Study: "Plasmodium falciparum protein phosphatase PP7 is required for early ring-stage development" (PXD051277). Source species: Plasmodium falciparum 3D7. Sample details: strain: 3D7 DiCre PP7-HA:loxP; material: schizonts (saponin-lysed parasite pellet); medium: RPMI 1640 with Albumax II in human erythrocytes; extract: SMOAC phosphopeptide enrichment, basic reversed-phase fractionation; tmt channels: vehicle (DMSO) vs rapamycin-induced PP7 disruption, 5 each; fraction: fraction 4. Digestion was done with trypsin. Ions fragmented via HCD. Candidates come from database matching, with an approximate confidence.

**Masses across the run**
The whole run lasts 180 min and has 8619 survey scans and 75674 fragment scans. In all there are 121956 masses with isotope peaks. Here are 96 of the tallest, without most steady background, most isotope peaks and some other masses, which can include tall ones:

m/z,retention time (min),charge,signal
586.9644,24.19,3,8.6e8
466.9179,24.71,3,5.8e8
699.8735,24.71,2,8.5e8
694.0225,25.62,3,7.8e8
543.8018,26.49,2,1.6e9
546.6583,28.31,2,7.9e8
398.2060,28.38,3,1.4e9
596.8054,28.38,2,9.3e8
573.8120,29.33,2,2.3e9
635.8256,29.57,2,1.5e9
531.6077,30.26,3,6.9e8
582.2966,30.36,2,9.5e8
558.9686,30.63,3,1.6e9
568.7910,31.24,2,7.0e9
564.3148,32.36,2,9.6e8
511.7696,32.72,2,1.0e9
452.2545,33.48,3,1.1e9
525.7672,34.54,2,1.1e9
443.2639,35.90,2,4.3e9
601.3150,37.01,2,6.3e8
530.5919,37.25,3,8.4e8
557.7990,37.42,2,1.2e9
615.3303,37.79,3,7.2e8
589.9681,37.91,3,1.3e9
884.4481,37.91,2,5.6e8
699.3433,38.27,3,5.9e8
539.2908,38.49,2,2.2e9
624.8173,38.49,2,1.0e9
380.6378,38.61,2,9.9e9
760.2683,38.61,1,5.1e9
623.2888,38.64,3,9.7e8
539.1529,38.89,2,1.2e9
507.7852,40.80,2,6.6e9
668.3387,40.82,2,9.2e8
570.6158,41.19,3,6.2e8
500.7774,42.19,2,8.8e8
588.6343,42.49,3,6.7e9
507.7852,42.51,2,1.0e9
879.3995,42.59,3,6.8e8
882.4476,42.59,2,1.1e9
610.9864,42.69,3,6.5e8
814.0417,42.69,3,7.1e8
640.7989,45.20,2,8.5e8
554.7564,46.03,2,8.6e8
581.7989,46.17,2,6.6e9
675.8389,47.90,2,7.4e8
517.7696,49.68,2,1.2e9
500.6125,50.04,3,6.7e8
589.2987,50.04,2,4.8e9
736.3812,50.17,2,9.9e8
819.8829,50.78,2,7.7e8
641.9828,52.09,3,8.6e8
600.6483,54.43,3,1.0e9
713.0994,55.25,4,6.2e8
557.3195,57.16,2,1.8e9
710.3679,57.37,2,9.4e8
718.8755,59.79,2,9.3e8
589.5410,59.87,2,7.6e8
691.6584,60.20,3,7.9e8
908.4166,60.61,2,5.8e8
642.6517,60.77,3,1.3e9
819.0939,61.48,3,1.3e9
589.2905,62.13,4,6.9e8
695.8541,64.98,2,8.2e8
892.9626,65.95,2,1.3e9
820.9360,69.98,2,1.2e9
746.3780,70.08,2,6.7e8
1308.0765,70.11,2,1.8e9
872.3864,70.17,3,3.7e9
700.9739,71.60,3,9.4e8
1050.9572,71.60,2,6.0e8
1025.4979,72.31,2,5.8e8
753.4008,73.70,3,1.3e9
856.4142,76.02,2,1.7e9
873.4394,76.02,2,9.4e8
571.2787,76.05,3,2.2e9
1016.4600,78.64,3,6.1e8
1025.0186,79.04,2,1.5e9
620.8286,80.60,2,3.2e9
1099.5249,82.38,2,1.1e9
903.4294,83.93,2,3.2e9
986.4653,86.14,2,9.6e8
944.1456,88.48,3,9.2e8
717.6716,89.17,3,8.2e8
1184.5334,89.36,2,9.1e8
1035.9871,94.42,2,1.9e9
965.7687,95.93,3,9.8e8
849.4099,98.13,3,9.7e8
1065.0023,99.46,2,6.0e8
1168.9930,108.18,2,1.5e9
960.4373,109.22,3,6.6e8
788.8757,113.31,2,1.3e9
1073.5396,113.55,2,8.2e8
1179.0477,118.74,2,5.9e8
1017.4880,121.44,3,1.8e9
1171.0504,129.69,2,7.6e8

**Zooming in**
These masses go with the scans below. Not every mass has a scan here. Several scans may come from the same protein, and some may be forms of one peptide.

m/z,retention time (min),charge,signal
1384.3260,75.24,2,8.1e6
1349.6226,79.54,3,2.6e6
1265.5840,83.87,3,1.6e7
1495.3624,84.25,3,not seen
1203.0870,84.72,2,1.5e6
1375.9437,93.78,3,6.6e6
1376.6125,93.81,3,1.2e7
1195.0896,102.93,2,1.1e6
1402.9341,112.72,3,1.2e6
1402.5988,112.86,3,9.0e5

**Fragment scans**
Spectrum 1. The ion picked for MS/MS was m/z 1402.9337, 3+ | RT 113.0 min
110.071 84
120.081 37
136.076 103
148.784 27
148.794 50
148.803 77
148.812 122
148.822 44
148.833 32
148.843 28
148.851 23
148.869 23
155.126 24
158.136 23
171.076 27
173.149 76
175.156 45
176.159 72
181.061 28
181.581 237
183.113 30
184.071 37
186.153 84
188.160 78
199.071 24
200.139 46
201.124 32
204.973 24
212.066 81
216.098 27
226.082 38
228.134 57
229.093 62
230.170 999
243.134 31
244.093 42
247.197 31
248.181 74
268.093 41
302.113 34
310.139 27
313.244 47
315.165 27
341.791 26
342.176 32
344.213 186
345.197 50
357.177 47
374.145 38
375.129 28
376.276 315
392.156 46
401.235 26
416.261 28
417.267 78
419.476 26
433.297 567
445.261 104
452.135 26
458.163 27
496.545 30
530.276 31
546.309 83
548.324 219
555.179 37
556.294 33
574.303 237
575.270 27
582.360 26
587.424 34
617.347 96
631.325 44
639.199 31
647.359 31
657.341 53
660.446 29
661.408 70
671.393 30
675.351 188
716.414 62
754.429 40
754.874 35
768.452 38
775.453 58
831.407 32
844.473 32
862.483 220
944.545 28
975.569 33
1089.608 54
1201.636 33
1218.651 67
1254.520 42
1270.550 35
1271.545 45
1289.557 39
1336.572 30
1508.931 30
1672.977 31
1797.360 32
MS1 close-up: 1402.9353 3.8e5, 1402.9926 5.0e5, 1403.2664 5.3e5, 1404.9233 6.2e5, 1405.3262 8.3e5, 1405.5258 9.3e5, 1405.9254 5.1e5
Rank 1: [TMT6plex]-NTETSS[Phospho]NNNDT[Phospho]PSNNNDTSSYNNIENISNIDGK[TMT6plex] at M+1 [15%] / [TMT6plex]-NTETS[Phospho]SNNNDT[Phospho]PSNNNDTSSYNNIENISNIDGK[TMT6plex] at M+1 [10%] / [TMT6plex]-NTETSSNNNDT[Phospho]PSNNNDTSS[Phospho]YNNIENISNIDGK[TMT6plex] at M+1 [5%] / [TMT6plex]-NTETSSNNNDT[Phospho]PSNNNDTS[Phospho]SYNNIENISNIDGK[TMT6plex] at M+1 [5%]
Same sequence; the site is what is uncertain.
From: Acyl-CoA-binding protein, putative (PF3D7_1119000, Q8IIH7), if the peptide is right
Fragment ions (best match):
y1 376.276
y2 433.297
y3 548.324
y4 661.408
y5 775.453
y6 862.483
y7 975.569
y8 1089.608
y9 1218.651
y31(3+) 1254.520
b1 344.213
b2 445.261
b3 574.303
b4 675.351
y6-H2O 844.473
y9-NH3 1201.636
b3-H2O 556.294
b4-H2O 657.341
b6-H3PO4 831.407
a2 417.267
a3 546.309
a4 647.359
internal NIS 315.165
internal NNI 342.176
internal NIE 357.177
internal YNN 392.156
internal NNND 458.163
imm Y 136.076
cleaved tag 230.170

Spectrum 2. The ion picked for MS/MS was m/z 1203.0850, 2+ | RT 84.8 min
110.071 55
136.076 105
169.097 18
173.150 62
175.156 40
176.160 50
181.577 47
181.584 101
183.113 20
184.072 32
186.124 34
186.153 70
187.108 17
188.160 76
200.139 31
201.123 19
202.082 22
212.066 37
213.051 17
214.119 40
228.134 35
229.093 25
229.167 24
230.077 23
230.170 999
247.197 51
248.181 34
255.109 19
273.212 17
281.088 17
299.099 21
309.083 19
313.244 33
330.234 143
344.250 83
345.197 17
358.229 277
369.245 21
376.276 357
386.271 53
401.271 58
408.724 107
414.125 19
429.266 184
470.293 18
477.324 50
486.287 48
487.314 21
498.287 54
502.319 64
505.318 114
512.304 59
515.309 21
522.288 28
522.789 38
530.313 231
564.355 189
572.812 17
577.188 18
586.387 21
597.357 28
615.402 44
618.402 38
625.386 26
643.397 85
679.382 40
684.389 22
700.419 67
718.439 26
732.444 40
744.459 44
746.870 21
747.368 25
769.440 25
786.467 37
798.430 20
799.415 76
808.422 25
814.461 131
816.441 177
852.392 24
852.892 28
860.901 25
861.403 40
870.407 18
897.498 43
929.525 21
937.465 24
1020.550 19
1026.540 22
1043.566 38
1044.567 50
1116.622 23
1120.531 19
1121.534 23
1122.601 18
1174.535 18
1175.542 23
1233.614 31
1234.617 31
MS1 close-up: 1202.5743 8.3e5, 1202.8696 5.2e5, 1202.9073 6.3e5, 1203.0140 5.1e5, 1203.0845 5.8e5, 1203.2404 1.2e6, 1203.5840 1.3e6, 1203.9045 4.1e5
Rank 1: [TMT6plex]-QATIGNM[Oxidation]ILS[Phospho]NEEDSTK[TMT6plex] [99%]
From: Acyl-CoA-binding protein, putative (PF3D7_1119000, Q8IIH7)
Fragment ions:
y1 376.276
y2 477.324
y3 564.355
y4 679.382
y5 808.422
y6 937.465
b1 358.229
b2 429.266
b3 530.313
b4 643.397
b5 700.419
b6 814.461
y8-H3PO4 1120.531
y9-H3PO4 1233.614
y11-H3PO4(2+) 747.368
b3-H2O 512.304
b4-H2O 625.386
b7-CH4SO 897.498
a1 330.234
a2 401.271
a3 502.319
a4 615.402
a6 786.467
cleaved tag 230.170
y8-H3PO4 M+1 1121.534
y9-H3PO4 M+1 1234.617

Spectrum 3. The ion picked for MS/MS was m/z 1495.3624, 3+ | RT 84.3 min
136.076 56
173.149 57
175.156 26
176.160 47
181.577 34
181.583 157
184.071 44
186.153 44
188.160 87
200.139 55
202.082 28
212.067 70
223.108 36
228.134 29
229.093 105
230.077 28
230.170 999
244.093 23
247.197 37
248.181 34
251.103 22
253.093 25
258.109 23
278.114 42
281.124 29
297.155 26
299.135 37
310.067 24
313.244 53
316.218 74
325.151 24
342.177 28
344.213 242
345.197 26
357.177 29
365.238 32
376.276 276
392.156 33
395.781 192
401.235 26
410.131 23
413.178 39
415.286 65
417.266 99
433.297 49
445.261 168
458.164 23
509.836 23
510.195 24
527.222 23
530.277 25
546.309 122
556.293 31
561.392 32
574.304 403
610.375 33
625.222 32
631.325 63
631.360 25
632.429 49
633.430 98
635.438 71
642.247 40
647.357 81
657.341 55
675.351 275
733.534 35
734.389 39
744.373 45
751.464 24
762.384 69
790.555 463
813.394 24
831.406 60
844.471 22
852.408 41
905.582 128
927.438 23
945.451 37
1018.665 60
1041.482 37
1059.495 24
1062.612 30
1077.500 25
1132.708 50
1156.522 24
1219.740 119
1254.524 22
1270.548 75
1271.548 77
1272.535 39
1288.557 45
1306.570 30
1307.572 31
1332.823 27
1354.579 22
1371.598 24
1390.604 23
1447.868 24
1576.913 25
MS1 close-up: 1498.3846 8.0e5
Rank 1: [TMT6plex]-NTETSSNNNDT[Phospho]PSNNNDTSSYNNIENISNIDGK[TMT6plex]K[TMT6plex] at M+1 [25%] / [TMT6plex]-NTETSSNNNDT[Phospho]PSNNNDTSSYNNIEN[Deamidated]ISNIDGK[TMT6plex]K[TMT6plex] [15%] / [TMT6plex]-NTETSSNNNDTPS[Phospho]NNNDTSSYNNIENISNIDGK[TMT6plex]K[TMT6plex] at M+1 [10%] / [TMT6plex]-NTETSSNNNDTPSNNNDTSS[Phospho]YNNIENISNIDGK[TMT6plex]K[TMT6plex] at M+1 [10%]
From: Acyl-CoA-binding protein, putative (PF3D7_1119000, Q8IIH7), if the peptide is right
Fragment ions (best match):
y1 376.276
y2 733.534
y3 790.555
y3(2+) 395.781
y4 905.582
y5 1018.665
y5(2+) 509.836
y6 1132.708
y7 1219.740
y7(2+) 610.375
y8 1332.823
b1 344.213
b2 445.261
b3 574.304
b4 675.351
b5 762.384
b8 1077.500
b10 1306.570
b3-H2O 556.293
b4-H2O 657.341
b5-H2O 744.373
b6-H2O 831.406
b7-H2O 945.451
b8-H2O 1059.495
b10-H2O 1288.557
a1 316.218
a2 417.266
a3 546.309
a4 647.357
a5 734.389
internal SN-H2O 184.071
internal NI-CO 200.139
internal SN 202.082
internal SY-CO 223.108
internal NI 228.134
internal NN 229.093
internal ND 230.077
internal EN 244.093
internal SY 251.103
internal YN 278.114
internal PSN-H2O 281.124
internal PSN 299.135
internal NNI 342.177
internal NIE 357.177
internal YNN 392.156
internal PSNN 413.178
internal GK[TMT6plex] 415.286
internal NNND 458.164
internal PSNNN 527.222
internal PSNNND 642.247
imm Y 136.076
cleaved tag 230.170
b10 M+1 1307.572

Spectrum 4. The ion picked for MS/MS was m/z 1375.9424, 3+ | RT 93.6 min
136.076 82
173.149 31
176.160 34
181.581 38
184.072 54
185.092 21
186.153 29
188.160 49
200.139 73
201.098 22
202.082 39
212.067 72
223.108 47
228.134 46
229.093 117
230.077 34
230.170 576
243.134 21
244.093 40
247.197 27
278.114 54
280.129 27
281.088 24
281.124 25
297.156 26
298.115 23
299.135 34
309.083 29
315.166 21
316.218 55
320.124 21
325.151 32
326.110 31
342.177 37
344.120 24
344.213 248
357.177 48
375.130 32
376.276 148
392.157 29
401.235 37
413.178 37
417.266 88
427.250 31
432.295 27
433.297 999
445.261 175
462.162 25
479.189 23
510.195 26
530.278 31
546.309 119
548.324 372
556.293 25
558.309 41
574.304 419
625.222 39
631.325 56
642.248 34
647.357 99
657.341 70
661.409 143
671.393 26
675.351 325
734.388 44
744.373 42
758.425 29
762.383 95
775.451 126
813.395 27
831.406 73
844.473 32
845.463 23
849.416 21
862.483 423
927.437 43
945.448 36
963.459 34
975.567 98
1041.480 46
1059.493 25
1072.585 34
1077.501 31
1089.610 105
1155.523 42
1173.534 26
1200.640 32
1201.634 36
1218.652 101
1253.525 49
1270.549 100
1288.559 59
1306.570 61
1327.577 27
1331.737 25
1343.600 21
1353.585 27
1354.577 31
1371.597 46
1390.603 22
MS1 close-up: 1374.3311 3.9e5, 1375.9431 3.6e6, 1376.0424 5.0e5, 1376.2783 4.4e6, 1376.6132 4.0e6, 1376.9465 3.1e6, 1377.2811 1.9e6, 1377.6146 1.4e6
Rank 1: [TMT6plex]-NTETSSNNNDT[Phospho]PSNNNDTSSYNNIENISNIDGK[TMT6plex] [45%] / [TMT6plex]-NTETSSNNNDTPSNNNDTS[Phospho]SYNNIENISNIDGK[TMT6plex] [20%] / [TMT6plex]-NTETSSNNNDTPS[Phospho]NNNDTSSYNNIENISNIDGK[TMT6plex] [20%] / [TMT6plex]-NTETSSNNNDTPSNNNDT[Phospho]SSYNNIENISNIDGK[TMT6plex] [10%]
Same sequence; the site is what is uncertain.
From: Acyl-CoA-binding protein, putative (PF3D7_1119000, Q8IIH7)
Fragment ions (best match):
y1 376.276
y2 433.297
y3 548.324
y4 661.409
y5 775.451
y6 862.483
y7 975.567
y8 1089.610
y9 1218.652
y10 1331.737
b1 344.213
b2 445.261
b3 574.304
b4 675.351
b5 762.383
b6 849.416
b7 963.459
b8 1077.501
b10 1306.570
y5-NH3 758.425
y6-H2O 844.473
y6-NH3 845.463
y8-NH3 1072.585
y9-H2O 1200.640
y9-NH3 1201.634
b2-H2O 427.250
b3-H2O 556.293
b4-H2O 657.341
b5-H2O 744.373
b6-H2O 831.406
b7-H2O 945.448
b8-H2O 1059.493
b9-H2O 1173.534
b10-H2O 1288.559
a1 316.218
a2 417.266
a3 546.309
a4 647.357
a5 734.388
internal SN-H2O 184.072
internal PS 185.092
internal NI-CO 200.139
internal NN-CO 201.098
internal SN 202.082
internal NI 228.134
internal NN 229.093
internal ND 230.077
internal IE 243.134
internal EN 244.093
internal YN 278.114
internal PSN-H2O 281.124
internal NIS-H2O 297.156
internal PSN 299.135
internal NIS 315.166
internal NNI 342.177
internal NND 344.120
internal NIE 357.177
internal YNN 392.157
internal PSNN 413.178
internal SYNN 479.189
internal PSNNND 642.248
imm Y 136.076
cleaved tag 230.170

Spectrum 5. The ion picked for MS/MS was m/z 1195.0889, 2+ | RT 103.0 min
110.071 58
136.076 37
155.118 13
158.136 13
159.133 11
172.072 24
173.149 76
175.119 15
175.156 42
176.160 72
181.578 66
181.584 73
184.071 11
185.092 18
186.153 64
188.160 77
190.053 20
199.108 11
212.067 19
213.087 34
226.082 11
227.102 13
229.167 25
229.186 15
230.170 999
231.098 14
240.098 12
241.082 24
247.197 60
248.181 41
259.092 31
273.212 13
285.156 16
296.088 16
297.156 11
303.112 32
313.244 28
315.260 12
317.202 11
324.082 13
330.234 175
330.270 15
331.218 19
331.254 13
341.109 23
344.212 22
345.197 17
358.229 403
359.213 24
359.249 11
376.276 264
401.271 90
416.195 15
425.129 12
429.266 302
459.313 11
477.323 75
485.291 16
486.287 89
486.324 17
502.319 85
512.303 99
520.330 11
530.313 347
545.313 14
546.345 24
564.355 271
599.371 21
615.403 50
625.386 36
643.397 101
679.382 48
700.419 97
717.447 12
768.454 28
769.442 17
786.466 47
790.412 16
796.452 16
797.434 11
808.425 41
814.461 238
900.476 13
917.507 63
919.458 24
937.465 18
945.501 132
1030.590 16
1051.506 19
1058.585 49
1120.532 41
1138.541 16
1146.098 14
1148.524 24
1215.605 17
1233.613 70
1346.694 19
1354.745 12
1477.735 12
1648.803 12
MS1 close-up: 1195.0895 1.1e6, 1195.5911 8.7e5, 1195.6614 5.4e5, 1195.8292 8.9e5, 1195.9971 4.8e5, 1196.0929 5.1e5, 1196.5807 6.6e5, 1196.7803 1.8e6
Relative to scan 2, the neutral mass is about 15.99 Da lighter. Recurring here: that scan's b5, b6, y1, y2, y3, y4, y5 and y6.
Rank 1: [TMT6plex]-QATIGNMILS[Phospho]NEEDSTK[TMT6plex] [99%]
From: Acyl-CoA-binding protein, putative (PF3D7_1119000, Q8IIH7)
Fragment ions:
y1 376.276
y2 477.323
y3 564.355
y4 679.382
y5 808.425
y6 937.465
y7 1051.506
b1 358.229
b2 429.266
b3 530.313
b4 643.397
b5 700.419
b6 814.461
b7 945.501
b8 1058.585
y1-NH3 359.249
y2-H2O 459.313
y3-H2O 546.345
y5-H2O 790.412
y6-H2O 919.458
y8-H3PO4 1120.532
y9-H3PO4 1233.613
y10-H3PO4 1346.694
y11-H3PO4 1477.735
y13-H3PO4 1648.803
b3-H2O 512.303
b4-H2O 625.386
b6-H2O 796.452
b6-NH3 797.434
b11-H3PO4 1354.745
a1 330.234
a2 401.271
a3 502.319
a4 615.403
a6 786.466
a7 917.507
a8 1030.590
precursor-H3PO4(2+) 1146.098
internal GN 172.072
internal EE-CO 231.098
internal EE-H2O 241.082
internal EE 259.092
internal IGN 285.156
internal GNM 303.112
internal IGNM 416.195
cleaved tag 230.170

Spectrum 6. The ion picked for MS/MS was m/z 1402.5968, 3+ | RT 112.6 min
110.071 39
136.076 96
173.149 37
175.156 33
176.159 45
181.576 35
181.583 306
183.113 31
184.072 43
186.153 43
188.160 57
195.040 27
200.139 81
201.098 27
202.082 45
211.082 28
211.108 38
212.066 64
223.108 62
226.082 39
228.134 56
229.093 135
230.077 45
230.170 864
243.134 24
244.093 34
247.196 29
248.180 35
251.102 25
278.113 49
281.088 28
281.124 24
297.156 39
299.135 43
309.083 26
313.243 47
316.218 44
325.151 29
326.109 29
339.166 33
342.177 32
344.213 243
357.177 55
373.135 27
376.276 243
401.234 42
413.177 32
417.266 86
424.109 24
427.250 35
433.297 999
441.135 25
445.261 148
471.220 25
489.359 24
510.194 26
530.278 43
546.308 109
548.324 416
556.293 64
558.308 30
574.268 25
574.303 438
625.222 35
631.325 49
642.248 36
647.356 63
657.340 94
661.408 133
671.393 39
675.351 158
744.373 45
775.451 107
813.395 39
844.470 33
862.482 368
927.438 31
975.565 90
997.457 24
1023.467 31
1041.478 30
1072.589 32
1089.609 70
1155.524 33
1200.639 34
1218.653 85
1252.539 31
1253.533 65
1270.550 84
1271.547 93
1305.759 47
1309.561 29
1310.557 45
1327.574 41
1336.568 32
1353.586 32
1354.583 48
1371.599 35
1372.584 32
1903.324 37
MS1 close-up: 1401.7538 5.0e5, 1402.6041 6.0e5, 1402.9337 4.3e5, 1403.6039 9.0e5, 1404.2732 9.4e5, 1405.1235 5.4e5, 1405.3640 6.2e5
Rank 1: [TMT6plex]-NTETS[Phospho]SNNNDT[Phospho]PSNNNDTSSYNNIENISNIDGK[TMT6plex] [20%] / [TMT6plex]-NTETSS[Phospho]NNNDT[Phospho]PSNNNDTSSYNNIENISNIDGK[TMT6plex] [15%]
Same sequence; the site is what is uncertain.
From: Acyl-CoA-binding protein, putative (PF3D7_1119000, Q8IIH7), if the peptide is right
Fragment ions (best match):
y1 376.276
y2 433.297
y3 548.324
y4 661.408
y5 775.451
y6 862.482
y7 975.565
y8 1089.609
y9 1218.653
b1 344.213
b2 445.261
b3 574.303
b4 675.351
y6-H2O 844.470
y8-NH3 1072.589
y9-H2O 1200.639
b2-H2O 427.250
b3-H2O 556.293
b4-H2O 657.340
b5-H3PO4 744.373
a1 316.218
a2 417.266
a3 546.308
a4 647.356
internal SN-H2O 184.072
internal NI-CO 200.139
internal NN-CO 201.098
internal SN 202.082
internal SY-CO 223.108
internal EN-H2O 226.082
internal NI 228.134
internal NN 229.093
internal ND 230.077
internal IE 243.134
internal EN 244.093
internal SY 251.102
internal YN 278.113
internal PSN-H2O 281.124
internal PSN 299.135
internal NIE-H2O 339.166
internal NNI 342.177
internal NIE 357.177
internal PSNN 413.177
internal NNIE 471.220
internal PSNNND 642.248
imm Y 136.076
cleaved tag 230.170

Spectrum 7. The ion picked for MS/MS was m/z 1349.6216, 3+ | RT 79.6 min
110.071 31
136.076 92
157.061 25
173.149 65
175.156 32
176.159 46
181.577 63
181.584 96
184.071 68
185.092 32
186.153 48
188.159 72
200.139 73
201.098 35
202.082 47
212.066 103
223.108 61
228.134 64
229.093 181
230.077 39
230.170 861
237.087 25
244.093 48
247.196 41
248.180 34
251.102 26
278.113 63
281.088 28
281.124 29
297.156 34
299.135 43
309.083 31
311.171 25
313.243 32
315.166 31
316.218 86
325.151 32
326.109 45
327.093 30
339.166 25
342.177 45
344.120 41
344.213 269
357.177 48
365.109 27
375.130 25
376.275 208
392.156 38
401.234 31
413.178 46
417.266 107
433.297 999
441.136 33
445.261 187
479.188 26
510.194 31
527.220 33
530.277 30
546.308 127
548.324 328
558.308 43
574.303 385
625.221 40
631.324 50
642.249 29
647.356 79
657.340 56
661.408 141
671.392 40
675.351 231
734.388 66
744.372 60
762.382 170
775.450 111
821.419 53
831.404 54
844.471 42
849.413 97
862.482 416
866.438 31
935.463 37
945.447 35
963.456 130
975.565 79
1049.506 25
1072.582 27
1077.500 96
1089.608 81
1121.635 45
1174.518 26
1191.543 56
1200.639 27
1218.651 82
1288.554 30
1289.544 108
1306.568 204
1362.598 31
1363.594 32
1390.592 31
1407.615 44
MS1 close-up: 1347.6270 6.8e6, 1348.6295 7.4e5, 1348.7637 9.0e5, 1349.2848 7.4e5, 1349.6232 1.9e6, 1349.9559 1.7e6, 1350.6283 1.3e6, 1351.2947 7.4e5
Rank 1: [TMT6plex]-NTETSSNNNDTPSNNNDTSSYNNIENISNIDGK[TMT6plex] at M+1 [85%]
From: Acyl-CoA-binding protein, putative (PF3D7_1119000, Q8IIH7)
Fragment ions:
y1 376.275
y2 433.297
y3 548.324
y4 661.408
y5 775.450
y6 862.482
y7 975.565
y8 1089.608
y9 1218.651
b1 344.213
b2 445.261
b3 574.303
b4 675.351
b5 762.382
b6 849.413
b7 963.456
b8 1077.500
b9 1191.543
b10 1306.568
b11 1407.615
y6-H2O 844.471
y8-NH3 1072.582
y9-H2O 1200.639
b4-H2O 657.340
b5-H2O 744.372
b6-H2O 831.404
b7-H2O 945.447
b9-NH3 1174.518
b10-H2O 1288.554
b10-NH3 1289.544
b11-NH3 1390.592
a1 316.218
a2 417.266
a3 546.308
a4 647.356
a5 734.388
a6 821.419
a7 935.463
a8 1049.506
internal SN-H2O 184.071
internal PS 185.092
internal NI-CO 200.139
internal NN-CO 201.098
internal SN 202.082
internal SY-CO 223.108
internal NI 228.134
internal NN 229.093
internal ND 230.077
internal EN 244.093
internal SY 251.102
internal YN 278.113
internal PSN-H2O 281.124
internal NIS-H2O 297.156
internal PSN 299.135
internal NIS 315.166
internal NIE-H2O 339.166
internal NNI 342.177
internal NND 344.120
internal NIE 357.177
internal YNN 392.156
internal PSNN 413.178
internal SYNN 479.188
internal PSNNN 527.220
internal PSNNND 642.249
imm Y 136.076
cleaved tag 230.170

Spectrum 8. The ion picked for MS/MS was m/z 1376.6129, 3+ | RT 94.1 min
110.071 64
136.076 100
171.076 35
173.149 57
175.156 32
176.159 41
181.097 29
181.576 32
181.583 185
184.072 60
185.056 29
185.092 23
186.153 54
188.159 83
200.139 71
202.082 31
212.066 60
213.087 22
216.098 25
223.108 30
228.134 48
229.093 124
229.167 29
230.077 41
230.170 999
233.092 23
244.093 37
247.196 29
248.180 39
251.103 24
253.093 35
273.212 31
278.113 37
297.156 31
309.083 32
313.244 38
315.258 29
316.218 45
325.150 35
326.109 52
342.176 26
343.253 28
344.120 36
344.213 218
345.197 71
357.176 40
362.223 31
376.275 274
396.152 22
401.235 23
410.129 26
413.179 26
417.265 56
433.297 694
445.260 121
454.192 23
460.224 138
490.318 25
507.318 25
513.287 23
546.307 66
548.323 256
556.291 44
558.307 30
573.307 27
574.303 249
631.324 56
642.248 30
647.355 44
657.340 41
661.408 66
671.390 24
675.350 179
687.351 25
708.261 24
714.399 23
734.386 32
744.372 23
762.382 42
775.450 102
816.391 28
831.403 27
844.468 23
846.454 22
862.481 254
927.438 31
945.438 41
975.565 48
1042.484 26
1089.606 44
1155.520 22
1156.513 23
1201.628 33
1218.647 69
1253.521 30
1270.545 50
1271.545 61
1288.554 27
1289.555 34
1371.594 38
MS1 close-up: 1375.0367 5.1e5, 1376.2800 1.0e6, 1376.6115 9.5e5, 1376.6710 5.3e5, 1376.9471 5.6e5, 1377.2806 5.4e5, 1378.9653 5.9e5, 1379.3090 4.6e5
Rank 1: [TMT6plex]-NTETSSNNNDT[Phospho]PSNNNDTSSYNNIENISNIDGK[TMT6plex] at M+2 [35%] / [TMT6plex]-NTETSS[Phospho]NNNDTPSNNNDTSSYNNIENISNIDGK[TMT6plex] at M+2 [35%] / [TMT6plex]-NTETSSNNNDTPSNNNDTS[Phospho]SYNNIENISNIDGK[TMT6plex] at M+2 [5%]
Same sequence; the site is what is uncertain.
From: Acyl-CoA-binding protein, putative (PF3D7_1119000, Q8IIH7), if the peptide is right
Fragment ions (best match):
y1 376.275
y2 433.297
y3 548.323
y4 661.408
y5 775.450
y6 862.481
y7 975.565
y8 1089.606
y9 1218.647
b1 344.213
b2 445.260
b3 574.303
b4 675.350
b5 762.382
y6-H2O 844.468
y9-NH3 1201.628
b3-H2O 556.291
b4-H2O 657.340
b5-H2O 744.372
b6-H2O 831.403
b7-H2O 945.438
b10-H2O 1288.554
a1 316.218
a2 417.265
a3 546.307
a4 647.355
a5 734.386
internal SN-H2O 184.072
internal PS 185.092
internal NI-CO 200.139
internal SN 202.082
internal EN-CO 216.098
internal SY-CO 223.108
internal NI 228.134
internal NN 229.093
internal ND 230.077
internal SY-H2O 233.092
internal EN 244.093
internal SY 251.103
internal YN 278.113
internal NNI 342.176
internal NND 344.120
internal NIE 357.176
internal PSNN 413.179
internal PSNNND 642.248
imm Y 136.076
cleaved tag 230.170
b10-H2O M+1 1289.555

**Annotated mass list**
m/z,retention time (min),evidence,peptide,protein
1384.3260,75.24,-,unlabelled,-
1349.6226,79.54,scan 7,[TMT6plex]-NTETSSNNNDTPSNNNDTSSYNNIENISNIDGK[TMT6plex] at M+1,"Acyl-CoA-binding protein, putative (Q8IIH7)"
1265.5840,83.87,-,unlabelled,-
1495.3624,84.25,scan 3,[TMT6plex]-NTETSSNNNDT[Phospho]PSNNNDTSSYNNIENISNIDGK[TMT6plex]K[TMT6plex] at M+1 (only a guess),"Acyl-CoA-binding protein, putative (Q8IIH7), if the peptide is right"
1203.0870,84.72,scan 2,[TMT6plex]-QATIGNM[Oxidation]ILS[Phospho]NEEDSTK[TMT6plex],"Acyl-CoA-binding protein, putative (Q8IIH7)"
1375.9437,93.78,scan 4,[TMT6plex]-NTETSSNNNDT[Phospho]PSNNNDTSSYNNIENISNIDGK[TMT6plex] (site uncertain),"Acyl-CoA-binding protein, putative (Q8IIH7)"
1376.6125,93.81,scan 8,[TMT6plex]-NTETSSNNNDT[Phospho]PSNNNDTSSYNNIENISNIDGK[TMT6plex] at M+2 (only a guess),"Acyl-CoA-binding protein, putative (Q8IIH7), if the peptide is right"
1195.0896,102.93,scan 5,[TMT6plex]-QATIGNMILS[Phospho]NEEDSTK[TMT6plex],"Acyl-CoA-binding protein, putative (Q8IIH7)"
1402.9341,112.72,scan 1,[TMT6plex]-NTETSS[Phospho]NNNDT[Phospho]PSNNNDTSSYNNIENISNIDGK[TMT6plex] at M+1 (only a guess),"Acyl-CoA-binding protein, putative (Q8IIH7), if the peptide is right"
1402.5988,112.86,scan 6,[TMT6plex]-NTETS[Phospho]SNNNDT[Phospho]PSNNNDTSSYNNIENISNIDGK[TMT6plex] (only a guess),"Acyl-CoA-binding protein, putative (Q8IIH7), if the peptide is right"

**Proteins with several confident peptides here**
- Scans 2, 4, 5 and 7: 2 peptides of Acyl-CoA-binding protein, putative (PF3D7_1119000, Q8IIH7). These scans cover residues 109-158 of its 371 residues. Scans 1, 3, 6 and 8 may belong here too.